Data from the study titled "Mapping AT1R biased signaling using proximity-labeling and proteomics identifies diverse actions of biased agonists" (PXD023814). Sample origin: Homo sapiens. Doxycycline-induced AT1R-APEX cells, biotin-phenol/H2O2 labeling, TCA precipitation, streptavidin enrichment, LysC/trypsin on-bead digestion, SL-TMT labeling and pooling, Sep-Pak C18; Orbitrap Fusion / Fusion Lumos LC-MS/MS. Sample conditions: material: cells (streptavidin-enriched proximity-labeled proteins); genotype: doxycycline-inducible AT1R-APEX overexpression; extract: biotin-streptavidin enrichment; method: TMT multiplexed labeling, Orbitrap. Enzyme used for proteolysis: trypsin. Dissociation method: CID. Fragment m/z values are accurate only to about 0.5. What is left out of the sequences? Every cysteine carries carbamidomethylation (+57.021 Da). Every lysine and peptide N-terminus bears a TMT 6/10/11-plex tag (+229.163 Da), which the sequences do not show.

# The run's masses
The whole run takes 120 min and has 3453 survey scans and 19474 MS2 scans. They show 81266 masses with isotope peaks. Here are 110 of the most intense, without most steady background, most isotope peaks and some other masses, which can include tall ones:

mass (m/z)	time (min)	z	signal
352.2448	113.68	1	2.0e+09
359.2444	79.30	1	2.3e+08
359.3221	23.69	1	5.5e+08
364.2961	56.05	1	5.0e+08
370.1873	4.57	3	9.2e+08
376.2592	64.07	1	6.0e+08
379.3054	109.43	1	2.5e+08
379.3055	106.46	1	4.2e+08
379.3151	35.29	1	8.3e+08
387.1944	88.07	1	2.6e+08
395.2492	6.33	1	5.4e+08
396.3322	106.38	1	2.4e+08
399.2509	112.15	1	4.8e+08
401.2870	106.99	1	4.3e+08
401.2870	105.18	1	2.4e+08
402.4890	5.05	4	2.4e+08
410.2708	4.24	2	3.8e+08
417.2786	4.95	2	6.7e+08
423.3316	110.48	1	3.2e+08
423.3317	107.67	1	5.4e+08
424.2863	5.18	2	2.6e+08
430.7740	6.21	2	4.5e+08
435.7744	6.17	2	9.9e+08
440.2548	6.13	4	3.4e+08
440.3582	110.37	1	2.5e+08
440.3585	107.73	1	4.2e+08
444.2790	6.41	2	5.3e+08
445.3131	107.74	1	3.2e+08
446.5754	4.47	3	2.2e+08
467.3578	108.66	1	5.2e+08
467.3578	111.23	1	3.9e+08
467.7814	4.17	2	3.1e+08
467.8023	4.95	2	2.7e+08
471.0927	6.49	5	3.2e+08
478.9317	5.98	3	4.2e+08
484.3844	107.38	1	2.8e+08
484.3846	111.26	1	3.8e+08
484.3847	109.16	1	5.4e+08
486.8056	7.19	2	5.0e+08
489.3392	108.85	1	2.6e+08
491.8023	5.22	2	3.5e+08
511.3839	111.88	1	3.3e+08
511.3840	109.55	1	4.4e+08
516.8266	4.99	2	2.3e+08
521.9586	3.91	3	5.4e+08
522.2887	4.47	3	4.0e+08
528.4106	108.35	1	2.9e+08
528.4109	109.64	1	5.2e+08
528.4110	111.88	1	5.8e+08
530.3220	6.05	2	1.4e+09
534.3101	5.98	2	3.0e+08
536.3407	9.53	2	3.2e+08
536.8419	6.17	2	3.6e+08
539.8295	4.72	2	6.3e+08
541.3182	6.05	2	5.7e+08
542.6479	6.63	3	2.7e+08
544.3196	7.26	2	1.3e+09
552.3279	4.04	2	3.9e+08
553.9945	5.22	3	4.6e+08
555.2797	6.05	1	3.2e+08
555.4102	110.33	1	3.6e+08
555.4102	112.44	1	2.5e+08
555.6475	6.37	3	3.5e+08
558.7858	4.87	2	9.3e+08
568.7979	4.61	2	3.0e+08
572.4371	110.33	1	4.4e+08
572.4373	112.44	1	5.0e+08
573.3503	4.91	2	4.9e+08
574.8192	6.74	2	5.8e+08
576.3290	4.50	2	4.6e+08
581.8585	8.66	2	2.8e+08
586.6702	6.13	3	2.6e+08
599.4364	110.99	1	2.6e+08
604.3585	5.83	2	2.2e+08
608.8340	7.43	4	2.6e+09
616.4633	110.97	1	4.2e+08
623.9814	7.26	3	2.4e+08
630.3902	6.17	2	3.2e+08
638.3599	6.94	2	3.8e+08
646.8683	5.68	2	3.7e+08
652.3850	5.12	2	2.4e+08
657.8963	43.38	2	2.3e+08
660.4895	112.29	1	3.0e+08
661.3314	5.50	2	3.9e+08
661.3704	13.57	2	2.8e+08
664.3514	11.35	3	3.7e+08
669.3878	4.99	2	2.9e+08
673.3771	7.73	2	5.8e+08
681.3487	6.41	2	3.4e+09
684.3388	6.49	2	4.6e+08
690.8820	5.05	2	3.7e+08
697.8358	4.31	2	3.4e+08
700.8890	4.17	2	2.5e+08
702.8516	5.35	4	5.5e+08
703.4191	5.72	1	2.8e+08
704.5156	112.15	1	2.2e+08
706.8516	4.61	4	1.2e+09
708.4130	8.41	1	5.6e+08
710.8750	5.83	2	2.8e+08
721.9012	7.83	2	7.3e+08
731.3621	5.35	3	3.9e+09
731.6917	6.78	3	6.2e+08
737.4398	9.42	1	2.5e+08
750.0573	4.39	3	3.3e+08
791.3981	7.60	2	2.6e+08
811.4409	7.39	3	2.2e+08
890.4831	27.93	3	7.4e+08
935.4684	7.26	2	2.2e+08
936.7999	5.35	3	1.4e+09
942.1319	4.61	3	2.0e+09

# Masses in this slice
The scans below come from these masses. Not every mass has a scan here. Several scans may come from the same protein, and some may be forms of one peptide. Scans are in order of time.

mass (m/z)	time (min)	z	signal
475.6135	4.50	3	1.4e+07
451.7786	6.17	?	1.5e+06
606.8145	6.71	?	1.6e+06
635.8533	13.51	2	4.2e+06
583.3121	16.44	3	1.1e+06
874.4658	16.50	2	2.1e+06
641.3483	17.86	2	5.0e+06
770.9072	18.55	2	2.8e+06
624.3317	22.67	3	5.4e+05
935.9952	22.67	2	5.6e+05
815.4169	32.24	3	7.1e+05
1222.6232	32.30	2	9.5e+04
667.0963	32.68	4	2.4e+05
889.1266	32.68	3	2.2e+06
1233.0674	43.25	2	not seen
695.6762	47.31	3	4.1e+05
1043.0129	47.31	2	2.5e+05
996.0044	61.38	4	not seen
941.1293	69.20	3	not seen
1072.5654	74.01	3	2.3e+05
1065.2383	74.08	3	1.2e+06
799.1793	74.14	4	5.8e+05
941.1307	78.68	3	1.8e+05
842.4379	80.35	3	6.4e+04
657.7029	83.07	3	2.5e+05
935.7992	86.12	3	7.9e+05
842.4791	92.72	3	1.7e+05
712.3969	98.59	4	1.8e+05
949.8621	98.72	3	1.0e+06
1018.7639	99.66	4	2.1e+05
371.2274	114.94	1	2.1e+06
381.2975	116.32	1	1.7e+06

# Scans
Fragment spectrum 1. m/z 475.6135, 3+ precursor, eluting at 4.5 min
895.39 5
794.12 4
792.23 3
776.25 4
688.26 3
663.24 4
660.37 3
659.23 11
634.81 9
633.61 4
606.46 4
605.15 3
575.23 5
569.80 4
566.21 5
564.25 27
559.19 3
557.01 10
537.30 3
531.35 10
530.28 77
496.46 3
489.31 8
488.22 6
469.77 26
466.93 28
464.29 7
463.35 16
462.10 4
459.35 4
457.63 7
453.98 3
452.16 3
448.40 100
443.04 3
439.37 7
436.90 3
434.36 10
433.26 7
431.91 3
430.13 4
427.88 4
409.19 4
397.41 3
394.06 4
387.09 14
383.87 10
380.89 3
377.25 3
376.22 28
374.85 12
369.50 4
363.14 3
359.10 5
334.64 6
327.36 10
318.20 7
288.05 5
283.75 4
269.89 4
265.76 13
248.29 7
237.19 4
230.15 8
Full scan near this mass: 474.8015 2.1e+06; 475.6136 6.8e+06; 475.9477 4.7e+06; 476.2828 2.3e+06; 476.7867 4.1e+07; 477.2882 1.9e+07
Proposed sequence: GAAHSLEPGK
Assignment confidence: 99%
From: Ephrin-B3 (EFNB3, Q15768)
Interpreted peaks: b7++ at 448.40, y3+ at 530.28, y1+ at 376.22, prec-H2O+++ at 469.77, y5++ at 387.09, y3++ at 265.76, b6-H2O++ at 374.85, y4+ at 659.23, y3+ M+1 at 531.35, b5++ at 327.36, b6++ at 383.87, y2+ at 433.26, b4+ at 566.21, b7+ at 895.39, y9++ at 569.80, y1+ M+1 at 377.25, y4+ M+1 at 660.37

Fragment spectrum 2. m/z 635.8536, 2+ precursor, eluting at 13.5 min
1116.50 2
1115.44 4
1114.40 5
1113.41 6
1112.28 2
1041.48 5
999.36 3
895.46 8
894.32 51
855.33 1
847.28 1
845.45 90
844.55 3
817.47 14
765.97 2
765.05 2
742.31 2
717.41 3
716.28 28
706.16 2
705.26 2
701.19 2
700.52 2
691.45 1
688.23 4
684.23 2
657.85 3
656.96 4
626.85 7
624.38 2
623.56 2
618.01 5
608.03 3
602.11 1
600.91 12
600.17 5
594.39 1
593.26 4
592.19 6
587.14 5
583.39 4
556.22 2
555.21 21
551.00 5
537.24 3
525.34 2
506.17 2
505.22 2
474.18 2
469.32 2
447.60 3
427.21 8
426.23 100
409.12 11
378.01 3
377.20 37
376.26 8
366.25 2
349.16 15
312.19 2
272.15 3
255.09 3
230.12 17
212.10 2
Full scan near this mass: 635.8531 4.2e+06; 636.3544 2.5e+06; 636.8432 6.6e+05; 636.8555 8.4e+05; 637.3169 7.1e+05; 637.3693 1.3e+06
Proposed sequence: FPLEEPGPR
Assignment confidence: 99%
From: Protein PRRC2A (PRRC2A, P48634)
Interpreted peaks: y4+ at 426.23, b5+ at 845.45, y8+ at 894.32, b1+ at 377.20, b4+ at 716.28, y5+ at 555.21, a1+ at 349.16, a5+ at 817.47, y4-NH3+ at 409.12, y8+ M+1 at 895.46, y4+ M+1 at 427.21, prec-H2O++ at 626.85, b3+ at 587.14, y5-H2O+ at 537.24, b1+ M+1 at 378.01, y2+ at 272.15, b4+ M+1 at 717.41, y2-NH3+ at 255.09, b7+ at 999.36, y5+ M+1 at 556.22

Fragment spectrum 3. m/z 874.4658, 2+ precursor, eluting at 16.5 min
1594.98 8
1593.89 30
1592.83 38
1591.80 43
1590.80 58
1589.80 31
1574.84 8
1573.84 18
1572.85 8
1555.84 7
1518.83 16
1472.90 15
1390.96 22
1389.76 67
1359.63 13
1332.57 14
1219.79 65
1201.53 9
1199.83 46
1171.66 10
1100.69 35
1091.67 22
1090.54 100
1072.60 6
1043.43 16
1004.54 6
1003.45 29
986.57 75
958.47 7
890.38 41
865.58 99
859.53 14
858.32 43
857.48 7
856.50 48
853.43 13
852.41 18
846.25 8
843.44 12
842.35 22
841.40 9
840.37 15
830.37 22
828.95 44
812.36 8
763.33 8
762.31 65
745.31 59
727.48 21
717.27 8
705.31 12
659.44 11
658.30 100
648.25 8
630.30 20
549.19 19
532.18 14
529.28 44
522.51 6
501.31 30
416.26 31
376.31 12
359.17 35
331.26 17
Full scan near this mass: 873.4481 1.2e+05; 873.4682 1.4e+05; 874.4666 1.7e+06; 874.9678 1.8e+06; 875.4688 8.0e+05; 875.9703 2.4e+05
Proposed sequence: EGLESLQGGVCLTR
Assignment confidence: 99%
From: Ephrin-B3 (EFNB3, Q15768)
Interpreted peaks: y10+ at 1090.54, b4+ at 658.30, prec-H2O++ at 865.58, b7+ at 986.57, y13+ at 1389.76, y7+ at 762.31, y11+ at 1219.79, b5+ at 745.31, b10+ at 1199.83, b3+ at 529.28, b6+ at 858.32, y8+ at 890.38, b9+ at 1100.69, b1+ at 359.17, b2+ at 416.26, a3+ at 501.31, y9+ at 1003.45, a6+ at 830.37, y10+ M+1 at 1091.67, b5-H2O+ at 727.48, a4+ or y5-H2O+ at 630.30, y4+ at 549.19, b13+ at 1573.84, a1+ at 331.26, b8+ at 1043.43, b6-H2O+ at 840.37, b12+ at 1472.90, y4-NH3+ at 532.18, y12+ at 1332.57, b11+ at 1359.63, y6+ at 705.31, b4+ M+1 at 659.44, a10+ at 1171.66, y11-H2O+ at 1201.53, b6-H2O+ M+1 at 841.40, y7+ M+1 at 763.33, y5+ at 648.25, b13+ M+1 at 1574.84, a5+ at 717.27, a7+ at 958.47, b13-H2O+ at 1555.84, y9+ M+1 at 1004.54

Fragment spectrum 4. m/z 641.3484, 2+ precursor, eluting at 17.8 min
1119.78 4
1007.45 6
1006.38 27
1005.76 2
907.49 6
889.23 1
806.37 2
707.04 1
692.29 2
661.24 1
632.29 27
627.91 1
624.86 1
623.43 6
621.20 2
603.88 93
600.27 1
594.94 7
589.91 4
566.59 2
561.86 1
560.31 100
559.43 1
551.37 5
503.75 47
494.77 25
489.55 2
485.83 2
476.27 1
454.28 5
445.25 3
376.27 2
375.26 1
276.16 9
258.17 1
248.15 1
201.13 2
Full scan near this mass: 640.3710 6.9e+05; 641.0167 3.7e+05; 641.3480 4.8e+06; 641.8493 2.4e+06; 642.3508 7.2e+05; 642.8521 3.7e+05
Proposed sequence: DLYANTVLSG
Assignment confidence: 99%
From: Actin, cytoplasmic 2 (ACTG1, P63261) (or a close relative)
Interpreted peaks: b7+ at 1006.38, prec-H2O++ at 632.29, y3+ at 276.16, b6+ at 907.49, b7+ M+1 at 1007.45, b8+ at 1119.78

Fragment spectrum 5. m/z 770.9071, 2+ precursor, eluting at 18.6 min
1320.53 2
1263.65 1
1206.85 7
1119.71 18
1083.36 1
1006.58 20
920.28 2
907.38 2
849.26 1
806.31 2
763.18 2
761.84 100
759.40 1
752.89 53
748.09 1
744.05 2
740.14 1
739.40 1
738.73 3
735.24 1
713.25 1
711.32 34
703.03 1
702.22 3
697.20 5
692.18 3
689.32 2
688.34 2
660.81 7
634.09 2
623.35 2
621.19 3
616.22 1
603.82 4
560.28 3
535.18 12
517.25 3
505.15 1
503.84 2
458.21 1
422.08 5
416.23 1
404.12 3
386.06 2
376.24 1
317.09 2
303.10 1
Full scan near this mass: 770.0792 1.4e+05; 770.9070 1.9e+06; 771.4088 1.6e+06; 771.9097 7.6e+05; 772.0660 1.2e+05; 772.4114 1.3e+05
Relative to scan 4, the neutral mass is about 259.12 Da heavier. Shared peaks include that scan's b6+, b7+ and b8+. Shifted by that mass: that scan's y3+ to 535.18 (y6+ here).
Proposed sequence: DLYANTVLSGGTT
Assignment confidence: 99%
From: Actin, cytoplasmic 2 (ACTG1, P63261) (or a close relative)
Interpreted peaks: prec-H2O++ at 761.84, b7+ at 1006.58, b8+ at 1119.71, y6+ at 535.18, y5+ at 422.08, y5-H2O+ at 404.12, y6-H2O+ at 517.25, b3+ at 621.19, b4+ at 692.18, b6+ at 907.38, y10+ at 920.28

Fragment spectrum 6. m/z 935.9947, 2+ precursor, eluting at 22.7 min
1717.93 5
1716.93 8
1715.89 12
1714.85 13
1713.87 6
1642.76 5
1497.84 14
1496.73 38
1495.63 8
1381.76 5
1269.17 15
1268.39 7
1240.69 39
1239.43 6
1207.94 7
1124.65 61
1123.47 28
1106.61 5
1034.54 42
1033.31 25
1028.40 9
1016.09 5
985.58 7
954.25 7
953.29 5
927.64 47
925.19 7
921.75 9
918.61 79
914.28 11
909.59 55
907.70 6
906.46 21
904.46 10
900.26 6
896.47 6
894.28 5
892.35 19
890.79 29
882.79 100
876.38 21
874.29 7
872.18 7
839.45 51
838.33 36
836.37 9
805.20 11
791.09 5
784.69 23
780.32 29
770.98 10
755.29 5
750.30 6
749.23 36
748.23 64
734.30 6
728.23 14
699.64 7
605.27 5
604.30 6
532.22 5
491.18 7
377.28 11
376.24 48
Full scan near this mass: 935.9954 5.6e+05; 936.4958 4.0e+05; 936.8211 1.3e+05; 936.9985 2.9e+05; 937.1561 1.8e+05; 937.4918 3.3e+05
Proposed sequence: TSNTDGIDSFLDK
Assignment confidence: 99%
From: Long-chain fatty acid transport protein 2 (SLC27A2, O14975)
Interpreted peaks: b5+ at 748.23, y1+ at 376.24, b5+ M+1 at 749.23, y5+ at 838.33, y8+ at 1123.47, b8+ at 1033.31, y1+ M+1 at 377.28, b6+ at 805.20, y12++ at 770.98, b12+ at 1495.63, y2+ at 491.18, y3+ at 604.30, b7-H2O+ at 900.26, y4-NH3+ at 734.30, a10+ at 1239.43, y8-NH3+ at 1106.61, y6+ at 953.29, b3+ at 532.22

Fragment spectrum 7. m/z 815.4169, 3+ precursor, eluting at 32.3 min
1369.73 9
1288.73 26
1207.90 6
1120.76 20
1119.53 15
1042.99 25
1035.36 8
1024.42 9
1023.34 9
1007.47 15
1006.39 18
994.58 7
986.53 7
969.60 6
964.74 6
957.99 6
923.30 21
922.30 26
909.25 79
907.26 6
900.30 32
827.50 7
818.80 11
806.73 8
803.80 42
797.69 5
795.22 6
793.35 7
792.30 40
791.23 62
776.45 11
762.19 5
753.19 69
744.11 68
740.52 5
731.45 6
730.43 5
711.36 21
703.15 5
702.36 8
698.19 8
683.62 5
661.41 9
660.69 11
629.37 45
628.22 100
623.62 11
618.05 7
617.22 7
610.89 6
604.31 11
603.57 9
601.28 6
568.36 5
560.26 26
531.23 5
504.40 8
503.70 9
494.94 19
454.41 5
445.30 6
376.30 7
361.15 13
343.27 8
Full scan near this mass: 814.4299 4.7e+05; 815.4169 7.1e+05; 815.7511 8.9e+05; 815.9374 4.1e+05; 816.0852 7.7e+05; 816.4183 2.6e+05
Against scan 5, this peptide measures about 903.43 Da heavier. Shared peaks include that scan's b6+, b7+ and b8+.
Proposed sequence: DLYANTVLSGGTTMYPGIADR
Assignment confidence: 99%
From: Actin, cytoplasmic 2 (ACTG1, P63261) (or a close relative)
Interpreted peaks: y6+ at 628.22, b15++ at 909.25, y7+ at 791.23, y6+ M+1 at 629.37, y7+ M+1 at 792.30, b8++ at 560.26, y8+ at 922.30, b18++ at 1042.99, b7+ at 1006.39, b8+ at 1119.53, y3+ at 361.15, b14-H2O++ or b14-NH3++ at 818.80, b11++ at 660.69, y9+ at 1023.34, b12-H2O++ at 702.36, b14++ at 827.50, b6+ at 907.26, y5+ at 531.23

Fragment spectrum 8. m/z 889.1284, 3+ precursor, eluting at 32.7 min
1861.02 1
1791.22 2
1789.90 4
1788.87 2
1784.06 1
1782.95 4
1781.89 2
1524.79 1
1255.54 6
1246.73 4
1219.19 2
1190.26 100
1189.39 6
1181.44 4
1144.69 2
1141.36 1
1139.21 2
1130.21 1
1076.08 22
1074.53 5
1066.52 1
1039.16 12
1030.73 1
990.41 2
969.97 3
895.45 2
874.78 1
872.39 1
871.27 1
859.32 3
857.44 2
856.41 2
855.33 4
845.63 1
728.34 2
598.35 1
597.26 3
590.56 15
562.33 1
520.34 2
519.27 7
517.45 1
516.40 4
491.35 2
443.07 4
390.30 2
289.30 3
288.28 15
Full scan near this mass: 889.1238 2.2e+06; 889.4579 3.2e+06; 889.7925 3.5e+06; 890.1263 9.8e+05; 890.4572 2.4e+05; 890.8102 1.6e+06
Proposed sequence: CEAPPAPNLLLTCDRPDLDLR
Assignment confidence: 99%
From: Ephrin-B3 (EFNB3, Q15768)
Interpreted peaks: y2+ at 288.28, b9++ at 590.56, b2+ at 519.27, y19++ at 1074.53, y4+ at 516.40, y7++ at 443.07, b15++ at 969.97, b1+ at 390.30, b2+ M+1 at 520.34, y4+ M+1 at 517.45

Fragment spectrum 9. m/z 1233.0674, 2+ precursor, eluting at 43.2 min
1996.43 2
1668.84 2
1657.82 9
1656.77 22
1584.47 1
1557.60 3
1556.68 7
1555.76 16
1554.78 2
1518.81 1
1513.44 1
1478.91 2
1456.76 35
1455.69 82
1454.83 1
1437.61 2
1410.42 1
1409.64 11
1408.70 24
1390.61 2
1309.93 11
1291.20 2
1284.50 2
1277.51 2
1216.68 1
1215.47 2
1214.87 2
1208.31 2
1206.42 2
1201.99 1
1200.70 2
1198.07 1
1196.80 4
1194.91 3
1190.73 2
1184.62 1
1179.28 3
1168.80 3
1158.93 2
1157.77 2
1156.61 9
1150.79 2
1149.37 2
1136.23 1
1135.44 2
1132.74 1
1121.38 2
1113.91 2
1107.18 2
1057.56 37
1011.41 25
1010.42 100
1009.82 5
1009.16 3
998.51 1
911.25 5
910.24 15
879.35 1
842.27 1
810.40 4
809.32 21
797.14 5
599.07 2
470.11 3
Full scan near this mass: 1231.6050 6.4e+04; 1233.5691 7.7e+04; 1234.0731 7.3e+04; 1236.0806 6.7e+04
Proposed sequence: CDYENVPTTVFTPLEYGAC
Assignment confidence: 99%
From: Thioredoxin reductase 1, cytoplasmic (TXNRD1, Q16881)
Interpreted peaks: b6+ at 1010.42, y13+ at 1455.69, y9+ at 1057.56, y13+ M+1 at 1456.76, b6+ M+1 at 1011.41, b10+ at 1408.70, b12+ at 1656.77, y7+ at 809.32, b11+ at 1555.76, y8+ at 910.24, b9+ at 1309.93, b10+ M+1 at 1409.64, y10+ at 1156.61, b12+ M+1 at 1657.82, b11+ M+1 at 1556.68, b4+ at 797.14, y7+ M+1 at 810.40, y4+ at 470.11, b10-H2O+ at 1390.61, y10+ M+1 at 1157.77, y14+ at 1554.78, y15+ at 1668.84

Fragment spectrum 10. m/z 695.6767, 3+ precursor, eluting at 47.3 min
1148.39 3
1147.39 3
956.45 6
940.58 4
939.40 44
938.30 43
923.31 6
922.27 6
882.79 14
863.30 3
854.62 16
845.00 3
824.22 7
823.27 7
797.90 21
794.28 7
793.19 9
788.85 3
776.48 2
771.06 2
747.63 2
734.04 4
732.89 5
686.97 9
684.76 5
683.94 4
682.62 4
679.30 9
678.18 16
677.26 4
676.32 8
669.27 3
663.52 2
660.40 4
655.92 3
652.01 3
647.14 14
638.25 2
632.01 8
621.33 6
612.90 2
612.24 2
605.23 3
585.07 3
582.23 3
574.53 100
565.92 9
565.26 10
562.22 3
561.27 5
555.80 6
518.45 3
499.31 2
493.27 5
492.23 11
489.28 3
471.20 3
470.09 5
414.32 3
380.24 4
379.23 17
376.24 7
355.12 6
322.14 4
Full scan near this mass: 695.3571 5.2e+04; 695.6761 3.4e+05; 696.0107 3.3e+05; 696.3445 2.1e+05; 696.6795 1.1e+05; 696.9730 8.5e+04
Proposed sequence: ALFDFDPQEDGELGFR
Assignment confidence: 99%
From: Growth factor receptor-bound protein 2 (GRB2, P62993)
Interpreted peaks: y10++ at 574.53, b6+ at 938.30, y3+ at 379.23, y6+ at 678.18, b9++ at 647.14, b14++ at 882.79, y4+ at 492.23, y10-H2O++ at 565.26, y7+ at 793.19, y6+ M+1 at 679.30, b4+ at 676.32, b5+ at 823.27, y8+ at 922.27, y5+ at 621.33, b3+ at 561.27, y4+ M+1 at 493.27, y2+ at 322.14, y3+ M+1 at 380.24, b4+ M+1 at 677.26, b8++ at 582.23, y10+ at 1147.39

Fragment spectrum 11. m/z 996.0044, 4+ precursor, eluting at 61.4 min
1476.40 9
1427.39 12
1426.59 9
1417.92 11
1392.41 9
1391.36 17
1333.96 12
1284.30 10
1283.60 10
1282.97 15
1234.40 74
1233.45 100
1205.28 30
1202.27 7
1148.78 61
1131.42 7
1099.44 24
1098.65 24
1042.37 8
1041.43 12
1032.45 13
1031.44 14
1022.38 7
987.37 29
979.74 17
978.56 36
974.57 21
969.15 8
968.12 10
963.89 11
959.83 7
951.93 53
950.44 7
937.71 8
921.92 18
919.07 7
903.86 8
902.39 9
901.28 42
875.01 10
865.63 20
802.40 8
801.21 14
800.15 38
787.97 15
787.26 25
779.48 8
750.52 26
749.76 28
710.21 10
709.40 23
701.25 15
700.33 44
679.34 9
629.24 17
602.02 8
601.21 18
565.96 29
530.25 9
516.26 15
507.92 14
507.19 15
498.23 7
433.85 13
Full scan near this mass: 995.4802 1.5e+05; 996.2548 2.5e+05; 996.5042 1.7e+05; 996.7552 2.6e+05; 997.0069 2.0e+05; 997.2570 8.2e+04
Proposed sequence: GENVATTEVADTVGLVDFVQEVNVYGVHVPDHEGR
Assignment confidence: 90%
From: Long-chain fatty acid transport protein 2 (SLC27A2, O14975)
Interpreted peaks: y22++ at 1233.45, b5+ at 700.33, y19++ at 1098.65, b4+ at 629.24, y23++ at 1282.97, b5+ M+1 at 701.25, b8+ at 1031.44, y18++ at 1041.43, b3+ at 530.25, y26++ at 1426.59, y4+ at 498.23

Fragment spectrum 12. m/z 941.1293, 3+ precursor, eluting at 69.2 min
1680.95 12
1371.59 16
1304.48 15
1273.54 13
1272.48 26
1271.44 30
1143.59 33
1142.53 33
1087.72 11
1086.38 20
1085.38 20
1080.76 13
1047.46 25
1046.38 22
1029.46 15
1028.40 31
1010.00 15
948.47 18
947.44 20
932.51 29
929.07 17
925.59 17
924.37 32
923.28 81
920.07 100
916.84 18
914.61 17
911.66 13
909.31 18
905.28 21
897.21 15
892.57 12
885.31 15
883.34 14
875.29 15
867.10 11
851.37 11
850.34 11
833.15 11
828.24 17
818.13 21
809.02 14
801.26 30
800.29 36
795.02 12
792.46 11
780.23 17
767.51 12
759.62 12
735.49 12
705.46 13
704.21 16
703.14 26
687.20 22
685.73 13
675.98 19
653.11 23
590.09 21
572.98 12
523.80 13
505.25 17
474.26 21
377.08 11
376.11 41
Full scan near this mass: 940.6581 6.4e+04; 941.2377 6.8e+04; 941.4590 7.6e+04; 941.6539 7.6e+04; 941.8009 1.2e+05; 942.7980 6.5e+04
Proposed sequence: DVENIM[+15.9949]VEEFVEGGPLDLFMHR
Assignment confidence: 99%
From: Tyrosine-protein kinase JAK1 (JAK1, P23458)
Interpreted peaks: b5+ at 800.29, y10+ at 1142.53, y8+ at 1028.40, y11+ at 1271.44, y11+ M+1 at 1272.48, y5+ at 703.14, b4+ at 687.20, b7+ at 1046.38, b6++ at 474.26, y4+ at 590.09, y6+ at 818.13, b6+ at 947.44, y9+ at 1085.38, y8+ M+1 at 1029.46, b14++ at 897.21, b9+ at 1304.48, b7++ at 523.80, y12++ at 685.73, y13++ at 759.62

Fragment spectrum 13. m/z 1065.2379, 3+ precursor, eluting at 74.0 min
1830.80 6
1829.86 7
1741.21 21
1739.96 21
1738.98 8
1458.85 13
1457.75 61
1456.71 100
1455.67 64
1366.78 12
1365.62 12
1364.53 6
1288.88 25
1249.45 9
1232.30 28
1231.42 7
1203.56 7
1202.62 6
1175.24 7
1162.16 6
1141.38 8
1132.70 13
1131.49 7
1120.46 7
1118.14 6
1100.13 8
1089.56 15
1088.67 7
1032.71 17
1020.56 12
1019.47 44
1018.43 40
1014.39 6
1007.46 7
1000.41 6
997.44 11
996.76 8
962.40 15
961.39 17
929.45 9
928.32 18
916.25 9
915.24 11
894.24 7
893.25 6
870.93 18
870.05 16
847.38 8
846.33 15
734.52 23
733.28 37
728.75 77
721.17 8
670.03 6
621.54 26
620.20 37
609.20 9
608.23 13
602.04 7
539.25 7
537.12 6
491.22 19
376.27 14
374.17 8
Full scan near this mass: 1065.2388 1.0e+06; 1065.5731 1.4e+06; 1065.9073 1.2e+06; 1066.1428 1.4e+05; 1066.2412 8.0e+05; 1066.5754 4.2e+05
Proposed sequence: IPVTDEEQTNVPYIYAIGDILEDK
Assignment confidence: 99%
From: Thioredoxin reductase 1, cytoplasmic (TXNRD1, Q16881)
Interpreted peaks: b11++ at 728.75, b11+ at 1455.67, y7+ at 1018.43, y3+ at 620.20, y4+ at 733.28, y2+ at 491.22, y6+ at 961.39, y13++ at 870.05, y5+ at 846.33, y1+ at 376.27, y10+ M+1 at 1366.78, y10+ at 1365.62, b14++ at 915.24, y5+ M+1 at 847.38, y13+ at 1738.98, b8+ at 1141.38, b3+ at 539.25, b17++ at 1088.67, y8+ at 1131.49, y9+ at 1202.62, y7-H2O+ at 1000.41

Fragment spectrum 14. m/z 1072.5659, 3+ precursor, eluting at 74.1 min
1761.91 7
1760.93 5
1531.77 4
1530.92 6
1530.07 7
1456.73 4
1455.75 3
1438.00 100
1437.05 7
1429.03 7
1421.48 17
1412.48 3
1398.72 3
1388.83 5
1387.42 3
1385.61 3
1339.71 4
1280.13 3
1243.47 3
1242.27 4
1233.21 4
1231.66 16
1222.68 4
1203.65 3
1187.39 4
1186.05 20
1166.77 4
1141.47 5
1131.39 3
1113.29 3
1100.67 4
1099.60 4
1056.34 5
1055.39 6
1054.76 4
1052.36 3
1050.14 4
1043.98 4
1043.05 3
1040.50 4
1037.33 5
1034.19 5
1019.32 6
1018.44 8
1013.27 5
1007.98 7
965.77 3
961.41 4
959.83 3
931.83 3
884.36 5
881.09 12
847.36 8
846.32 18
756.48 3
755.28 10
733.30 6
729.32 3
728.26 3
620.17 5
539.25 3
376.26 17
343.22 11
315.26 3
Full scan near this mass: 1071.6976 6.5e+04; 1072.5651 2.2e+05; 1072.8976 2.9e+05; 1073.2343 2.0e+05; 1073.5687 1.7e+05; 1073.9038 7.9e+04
Proposed sequence: not identified

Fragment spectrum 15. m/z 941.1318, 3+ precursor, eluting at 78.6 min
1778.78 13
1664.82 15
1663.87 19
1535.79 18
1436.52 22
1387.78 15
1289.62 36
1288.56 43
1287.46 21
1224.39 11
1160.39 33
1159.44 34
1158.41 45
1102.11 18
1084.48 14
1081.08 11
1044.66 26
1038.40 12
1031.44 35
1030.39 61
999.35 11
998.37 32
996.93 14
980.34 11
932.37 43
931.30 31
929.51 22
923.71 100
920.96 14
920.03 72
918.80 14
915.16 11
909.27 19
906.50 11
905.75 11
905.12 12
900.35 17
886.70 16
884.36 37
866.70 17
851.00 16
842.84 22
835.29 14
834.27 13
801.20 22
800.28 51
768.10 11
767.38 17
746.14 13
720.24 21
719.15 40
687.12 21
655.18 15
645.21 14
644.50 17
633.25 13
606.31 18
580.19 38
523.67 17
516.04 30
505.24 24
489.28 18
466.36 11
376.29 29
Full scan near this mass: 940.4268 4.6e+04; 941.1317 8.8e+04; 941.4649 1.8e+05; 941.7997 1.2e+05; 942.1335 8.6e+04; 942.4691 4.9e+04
Proposed sequence: DVENIMVEEFVEGGPLDLFM[+15.9949]HR
Assignment confidence: 98%
From: Tyrosine-protein kinase JAK1 (JAK1, P23458)
Interpreted peaks: b7+ at 1030.39, b5+ at 800.28, y10+ at 1158.41, b9+ at 1288.56, y5+ at 719.15, b8++ or y10++ at 580.19, b9+ M+1 at 1289.62, b7+ M+1 at 1031.44, b6+ at 931.30, b5+ M+1 at 801.20, y11+ at 1287.46, b4+ at 687.12, y5+ M+1 at 720.24, y13++ at 767.38, y11++ at 644.50, y9-NH3+ at 1084.48, y6+ at 834.27, b11++ at 768.10

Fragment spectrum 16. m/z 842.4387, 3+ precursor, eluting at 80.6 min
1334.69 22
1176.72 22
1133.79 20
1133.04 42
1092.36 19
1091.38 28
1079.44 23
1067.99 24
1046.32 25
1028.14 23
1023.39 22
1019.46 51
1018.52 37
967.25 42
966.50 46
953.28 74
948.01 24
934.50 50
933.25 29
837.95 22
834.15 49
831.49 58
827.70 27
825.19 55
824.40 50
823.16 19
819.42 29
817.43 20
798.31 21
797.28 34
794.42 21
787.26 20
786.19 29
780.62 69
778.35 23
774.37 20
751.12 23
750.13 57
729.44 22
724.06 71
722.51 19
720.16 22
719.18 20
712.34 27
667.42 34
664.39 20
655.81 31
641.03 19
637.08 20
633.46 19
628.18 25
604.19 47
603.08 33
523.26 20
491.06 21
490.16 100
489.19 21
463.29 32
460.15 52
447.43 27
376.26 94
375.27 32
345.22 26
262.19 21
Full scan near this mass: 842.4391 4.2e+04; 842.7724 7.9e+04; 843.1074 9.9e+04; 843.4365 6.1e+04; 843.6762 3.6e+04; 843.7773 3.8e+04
Proposed sequence: TEPATGFIDGDLIESFLDISR
Assignment confidence: 99%
From: DNA damage-binding protein 1 (DDB1, Q16531)
Interpreted peaks: y4+ at 490.16, b12++ at 724.06, b13++ at 780.62, y6+ at 750.13, b2+ at 460.15, y8+ at 966.50, b19++ at 1133.04, b17++ at 1018.52, y14++ at 797.28, b11++ at 667.42, y5+ at 603.08, y3+ at 375.27, y7-H2O+ at 819.42, b7+ at 933.25, b6+ at 786.19, b8+ at 1046.32, b4+ at 628.18, y6+ M+1 at 751.12, y9+ at 1079.44, b5+ at 729.44, y4+ M+1 at 491.06, y2+ at 262.19

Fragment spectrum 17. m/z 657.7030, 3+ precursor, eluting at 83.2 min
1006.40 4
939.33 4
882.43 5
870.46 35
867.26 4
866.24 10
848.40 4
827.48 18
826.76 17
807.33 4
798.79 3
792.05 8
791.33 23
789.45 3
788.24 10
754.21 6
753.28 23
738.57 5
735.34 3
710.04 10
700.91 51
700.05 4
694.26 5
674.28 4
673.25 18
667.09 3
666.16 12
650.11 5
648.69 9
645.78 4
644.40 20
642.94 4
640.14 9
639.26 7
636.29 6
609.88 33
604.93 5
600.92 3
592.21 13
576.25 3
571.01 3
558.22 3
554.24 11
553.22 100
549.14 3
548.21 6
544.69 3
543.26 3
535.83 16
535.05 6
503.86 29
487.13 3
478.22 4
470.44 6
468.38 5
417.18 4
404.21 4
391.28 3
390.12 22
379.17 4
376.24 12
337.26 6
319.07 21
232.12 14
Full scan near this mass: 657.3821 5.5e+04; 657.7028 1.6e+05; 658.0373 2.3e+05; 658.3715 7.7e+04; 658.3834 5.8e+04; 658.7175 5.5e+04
Proposed sequence: MYVAIQAVLSLYASGR
Assignment confidence: 99%
From: Actin, cytoplasmic 2 (ACTG1, P63261) (or a close relative)
Interpreted peaks: y5+ at 553.22, b11-H2O++ at 700.91, b14++ at 870.46, b9++ at 609.88, b7++ at 503.86, y7+ at 753.28, b12++ at 791.33, y4+ at 390.12, y3+ at 319.07, b10-H2O++ at 644.40, b13++ at 826.76, y2+ at 232.12, y5+ M+1 at 554.24, b11++ at 710.04, y8+ at 866.24, y12++ at 639.26, y7+ M+1 at 754.21, b4+ at 694.26, y8+ M+1 at 867.26, b5+ at 807.33, b7+ at 1006.40, y8-H2O+ at 848.40, y7-H2O+ at 735.34, y4+ M+1 at 391.28

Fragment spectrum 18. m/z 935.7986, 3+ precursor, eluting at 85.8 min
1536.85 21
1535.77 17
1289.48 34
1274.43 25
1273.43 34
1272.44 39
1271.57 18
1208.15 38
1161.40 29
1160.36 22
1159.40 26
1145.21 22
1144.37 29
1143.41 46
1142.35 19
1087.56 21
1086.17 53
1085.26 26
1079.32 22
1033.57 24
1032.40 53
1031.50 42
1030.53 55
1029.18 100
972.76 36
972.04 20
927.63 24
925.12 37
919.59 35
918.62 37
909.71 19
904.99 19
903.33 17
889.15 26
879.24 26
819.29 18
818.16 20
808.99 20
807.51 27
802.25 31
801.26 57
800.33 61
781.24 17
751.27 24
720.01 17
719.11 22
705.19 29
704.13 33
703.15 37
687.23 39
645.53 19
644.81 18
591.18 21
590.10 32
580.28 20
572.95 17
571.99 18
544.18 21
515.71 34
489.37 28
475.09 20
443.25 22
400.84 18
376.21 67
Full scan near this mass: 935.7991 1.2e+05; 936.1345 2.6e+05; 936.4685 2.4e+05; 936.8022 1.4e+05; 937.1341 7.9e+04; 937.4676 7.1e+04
Against scan 12, this peptide measures about 15.99 Da lighter. The peaks in common include scan 12's b4+, b5+, y4+, y5+, y6+, y9+, y10+ and y11+. Moved by the same mass: scan 12's b7+ to 1030.53.
Proposed sequence: DVENIMVEEFVEGGPLDLFMHR
Assignment confidence: 99%
From: Tyrosine-protein kinase JAK1 (JAK1, P23458)
Interpreted peaks: b5+ at 800.33, b7+ at 1030.53, b7+ M+1 at 1031.50, b4+ at 687.23, y5+ at 703.15, y4+ at 590.10, b8+ at 1159.40, y9+ at 1085.26, b8+ M+1 at 1160.36, y3+ at 443.25, y6+ at 818.16, y10+ at 1142.35, y11+ at 1271.57, y10++ or y4-H2O+ at 571.99, a6+ at 903.33

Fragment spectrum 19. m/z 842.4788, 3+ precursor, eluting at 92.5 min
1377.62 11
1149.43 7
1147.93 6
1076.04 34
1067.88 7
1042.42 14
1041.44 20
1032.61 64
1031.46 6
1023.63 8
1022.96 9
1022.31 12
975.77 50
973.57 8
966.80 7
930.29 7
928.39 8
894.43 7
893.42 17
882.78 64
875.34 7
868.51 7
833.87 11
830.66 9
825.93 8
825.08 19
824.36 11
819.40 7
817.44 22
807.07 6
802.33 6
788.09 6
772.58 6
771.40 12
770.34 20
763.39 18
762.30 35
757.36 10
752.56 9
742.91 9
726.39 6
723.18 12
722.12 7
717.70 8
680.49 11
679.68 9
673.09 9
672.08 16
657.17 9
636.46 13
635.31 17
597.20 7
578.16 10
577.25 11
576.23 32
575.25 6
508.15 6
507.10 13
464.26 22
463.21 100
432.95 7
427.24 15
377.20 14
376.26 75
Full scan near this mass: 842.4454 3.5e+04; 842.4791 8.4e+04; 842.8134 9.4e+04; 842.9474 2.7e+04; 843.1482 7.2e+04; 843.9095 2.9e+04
Proposed sequence: IGGSILASLSTFQQMWISK
Assignment confidence: 99%
From: Actin, cytoplasmic 2 (ACTG1, P63261) (or a close relative)
Interpreted peaks: y2+ at 463.21, y1+ at 376.26, b15++ at 882.78, b16++ at 975.77, y4+ at 762.30, b18++ at 1076.04, y3+ at 576.23, y2+ M+1 at 464.26, b9+ at 1041.44, b6+ at 770.34, y4+ M+1 at 763.39, y5+ at 893.42, y1+ M+1 at 377.20, b9+ M+1 at 1042.42, b6+ M+1 at 771.40, y12-H2O++ at 833.87, y3+ M+1 at 577.25, y10++ at 742.91, b5+ at 657.17, b17-H2O++ at 1022.96, b8+ at 928.39, y5+ M+1 at 894.43, y5-H2O+ at 875.34, y7+ at 1149.43, y7++ at 575.25

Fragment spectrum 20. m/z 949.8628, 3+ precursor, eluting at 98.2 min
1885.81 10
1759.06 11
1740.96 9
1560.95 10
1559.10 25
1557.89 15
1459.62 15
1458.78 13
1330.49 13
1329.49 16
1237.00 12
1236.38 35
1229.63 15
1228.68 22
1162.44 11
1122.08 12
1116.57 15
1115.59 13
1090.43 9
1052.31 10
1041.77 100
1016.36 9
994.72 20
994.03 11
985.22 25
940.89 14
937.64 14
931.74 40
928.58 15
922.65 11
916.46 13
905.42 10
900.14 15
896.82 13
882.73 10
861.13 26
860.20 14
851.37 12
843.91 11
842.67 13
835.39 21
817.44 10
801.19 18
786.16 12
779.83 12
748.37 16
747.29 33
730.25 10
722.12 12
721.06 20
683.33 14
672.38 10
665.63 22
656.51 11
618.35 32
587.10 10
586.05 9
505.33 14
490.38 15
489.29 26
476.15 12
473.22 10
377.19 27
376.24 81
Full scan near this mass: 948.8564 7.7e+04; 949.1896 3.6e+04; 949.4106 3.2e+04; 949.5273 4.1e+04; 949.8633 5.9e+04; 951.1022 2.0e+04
Proposed sequence: TEDLIQSVLTEVEAQTIEELK selected as M+1
Assignment confidence: 99%
From: 1-phosphatidylinositol 4,5-bisphosphate phosphodiesterase beta-1 (PLCB1, Q9NQ66)
Interpreted peaks: b17-H2O++ at 1041.77, y1+ at 376.24, b20++ at 1236.38, y4+ at 747.29, y3+ at 618.35, y1+ M+1 at 377.19, y2+ at 489.29, b16-H2O++ at 985.22, b10++ at 665.63, b9+ at 1228.68, b11-H2O++ at 721.06, y4+ M+1 at 748.37, b12+ at 1557.89, b9+ M+1 at 1229.63, y14++ at 916.46, b11+ at 1458.78, b8+ at 1115.59, b12++ at 779.83, b10-H2O++ at 656.51, b16++ at 994.03, b15+ at 1885.81, b11++ or y4-NH3+ at 730.25, b7+ at 1016.36

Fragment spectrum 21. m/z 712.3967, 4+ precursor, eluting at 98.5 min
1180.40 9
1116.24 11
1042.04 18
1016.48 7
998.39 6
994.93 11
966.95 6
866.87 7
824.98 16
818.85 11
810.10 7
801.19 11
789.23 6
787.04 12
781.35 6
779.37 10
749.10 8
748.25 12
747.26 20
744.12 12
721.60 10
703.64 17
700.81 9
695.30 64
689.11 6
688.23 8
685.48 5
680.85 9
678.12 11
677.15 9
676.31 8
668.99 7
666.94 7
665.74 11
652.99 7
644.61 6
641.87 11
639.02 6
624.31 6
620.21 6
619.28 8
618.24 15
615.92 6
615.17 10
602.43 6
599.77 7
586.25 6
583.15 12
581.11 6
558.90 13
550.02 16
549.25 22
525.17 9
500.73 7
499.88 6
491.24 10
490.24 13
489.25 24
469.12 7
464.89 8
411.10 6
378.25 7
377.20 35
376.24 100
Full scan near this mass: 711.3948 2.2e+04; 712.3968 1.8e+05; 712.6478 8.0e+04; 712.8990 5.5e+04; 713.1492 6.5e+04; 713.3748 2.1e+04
Proposed sequence: TEDLIQSVLTEVEAQTIEELK
Assignment confidence: 99%
From: 1-phosphatidylinositol 4,5-bisphosphate phosphodiesterase beta-1 (PLCB1, Q9NQ66)
Interpreted peaks: y1+ at 376.24, y10++ at 695.30, y1+ M+1 at 377.20, y2+ at 489.25, y4+ at 747.26, y3+ at 618.24, y4+ M+1 at 748.25, b10++ at 665.74, b12++ at 779.37, b4+ at 688.23, y13++ at 866.87, b7+ at 1016.48, b7-H2O+ at 998.39

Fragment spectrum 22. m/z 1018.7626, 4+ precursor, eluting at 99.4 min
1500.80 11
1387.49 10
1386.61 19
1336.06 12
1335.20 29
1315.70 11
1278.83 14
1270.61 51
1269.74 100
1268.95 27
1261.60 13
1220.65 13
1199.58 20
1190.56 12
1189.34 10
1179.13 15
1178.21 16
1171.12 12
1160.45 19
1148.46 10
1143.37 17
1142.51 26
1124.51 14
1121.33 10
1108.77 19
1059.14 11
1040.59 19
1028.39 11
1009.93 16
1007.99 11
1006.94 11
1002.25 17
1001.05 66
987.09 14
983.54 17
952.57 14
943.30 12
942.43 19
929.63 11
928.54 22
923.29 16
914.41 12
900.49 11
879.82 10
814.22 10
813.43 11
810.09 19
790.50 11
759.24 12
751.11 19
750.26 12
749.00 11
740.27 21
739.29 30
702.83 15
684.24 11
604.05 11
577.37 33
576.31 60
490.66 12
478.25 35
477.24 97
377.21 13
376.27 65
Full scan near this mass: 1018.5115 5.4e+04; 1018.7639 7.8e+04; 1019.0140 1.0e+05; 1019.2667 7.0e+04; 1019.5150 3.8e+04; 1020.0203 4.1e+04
Proposed sequence: IIDLEEAEDEIEDIQQEITVLSQCDSSYVTK selected as M+1
Assignment confidence: 65%
Alternatives: IIDLEEAEDEIEDIQQEITVLSQ[+0.9840]CDSSYVTK, probability 10%; another sequence or form, probability 25%
From: Serine/threonine-protein kinase 26 (STK26, Q9P289), if the peptide is right
Interpreted peaks (best match): y2+ at 477.24, y1+ at 376.27, y3+ at 576.31, y2+ M+1 at 478.25, y4+ at 739.29, b8+ at 1142.51, b10+ at 1386.61, b6+ at 942.43, b8+ M+1 at 1143.37, b18++ at 1178.21, b8-H2O+ at 1124.51, y1+ M+1 at 377.21, b6+ M+1 at 943.30, b4+ at 684.24, y7+ at 1028.39, b5+ at 813.43, b10+ M+1 at 1387.49

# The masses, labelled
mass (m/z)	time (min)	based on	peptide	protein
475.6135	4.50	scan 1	GAAHSLEPGK	EFNB3
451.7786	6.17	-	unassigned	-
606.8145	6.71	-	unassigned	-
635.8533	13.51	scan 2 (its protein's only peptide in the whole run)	FPLEEPGPR	PRRC2A (rests on one peptide)
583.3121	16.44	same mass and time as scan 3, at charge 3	EGLESLQGGVCLTR	EFNB3
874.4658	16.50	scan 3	EGLESLQGGVCLTR	EFNB3
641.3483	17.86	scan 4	DLYANTVLSG	ACTG1 (or a close relative)
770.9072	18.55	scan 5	DLYANTVLSGGTT	ACTG1 (or a close relative)
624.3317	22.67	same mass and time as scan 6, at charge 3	TSNTDGIDSFLDK	SLC27A2
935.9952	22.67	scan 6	TSNTDGIDSFLDK	SLC27A2
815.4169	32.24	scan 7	DLYANTVLSGGTTMYPGIADR	ACTG1 (or a close relative)
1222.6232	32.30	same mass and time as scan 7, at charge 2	DLYANTVLSGGTTMYPGIADR	ACTG1 (or a close relative)
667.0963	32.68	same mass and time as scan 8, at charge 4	CEAPPAPNLLLTCDRPDLDLR	EFNB3
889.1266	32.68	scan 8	CEAPPAPNLLLTCDRPDLDLR	EFNB3
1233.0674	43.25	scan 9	CDYENVPTTVFTPLEYGAC	TXNRD1
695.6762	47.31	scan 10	ALFDFDPQEDGELGFR	GRB2
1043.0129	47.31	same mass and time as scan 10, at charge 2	ALFDFDPQEDGELGFR	GRB2
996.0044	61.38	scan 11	GENVATTEVADTVGLVDFVQEVNVYGVHVPDHEGR	SLC27A2
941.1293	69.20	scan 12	DVENIM[+15.9949]VEEFVEGGPLDLFMHR	JAK1
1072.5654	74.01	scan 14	unassigned	-
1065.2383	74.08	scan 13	IPVTDEEQTNVPYIYAIGDILEDK	TXNRD1
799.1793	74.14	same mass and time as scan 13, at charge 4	IPVTDEEQTNVPYIYAIGDILEDK	TXNRD1
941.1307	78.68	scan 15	DVENIMVEEFVEGGPLDLFM[+15.9949]HR	JAK1
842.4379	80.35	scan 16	TEPATGFIDGDLIESFLDISR	DDB1
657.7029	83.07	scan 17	MYVAIQAVLSLYASGR	ACTG1 (or a close relative)
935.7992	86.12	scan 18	DVENIMVEEFVEGGPLDLFMHR	JAK1
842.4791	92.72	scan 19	IGGSILASLSTFQQMWISK	ACTG1 (or a close relative)
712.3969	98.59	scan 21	TEDLIQSVLTEVEAQTIEELK	PLCB1
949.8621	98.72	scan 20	TEDLIQSVLTEVEAQTIEELK selected as M+1	PLCB1
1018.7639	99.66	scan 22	IIDLEEAEDEIEDIQQEITVLSQCDSSYVTK selected as M+1 (uncertain)	STK26, if the peptide is right
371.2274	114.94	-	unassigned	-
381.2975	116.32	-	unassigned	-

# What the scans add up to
- Scans 1, 3 and 8: 3 peptides of Ephrin-B3 (EFNB3, Q15768). These scans cover residues 92-112, 146-159 and 191-200 of its 340 residues.
- Scans 4, 5, 7, 17 and 19: 5 peptides of Actin, cytoplasmic 2 (ACTG1, P63261). These scans cover residues 132-147, 292-312 and 341-359 of its 375 residues. Each could also come from a close relative.
- Scans 6 and 11: 2 peptides of Long-chain fatty acid transport protein 2 (SLC27A2, O14975). These scans cover residues 185-197 and 489-523 of its 620 residues.
- Scans 9 and 13: 2 peptides of Thioredoxin reductase 1, cytoplasmic (TXNRD1, Q16881). These scans cover residues 466-489 and 515-533 of its 649 residues.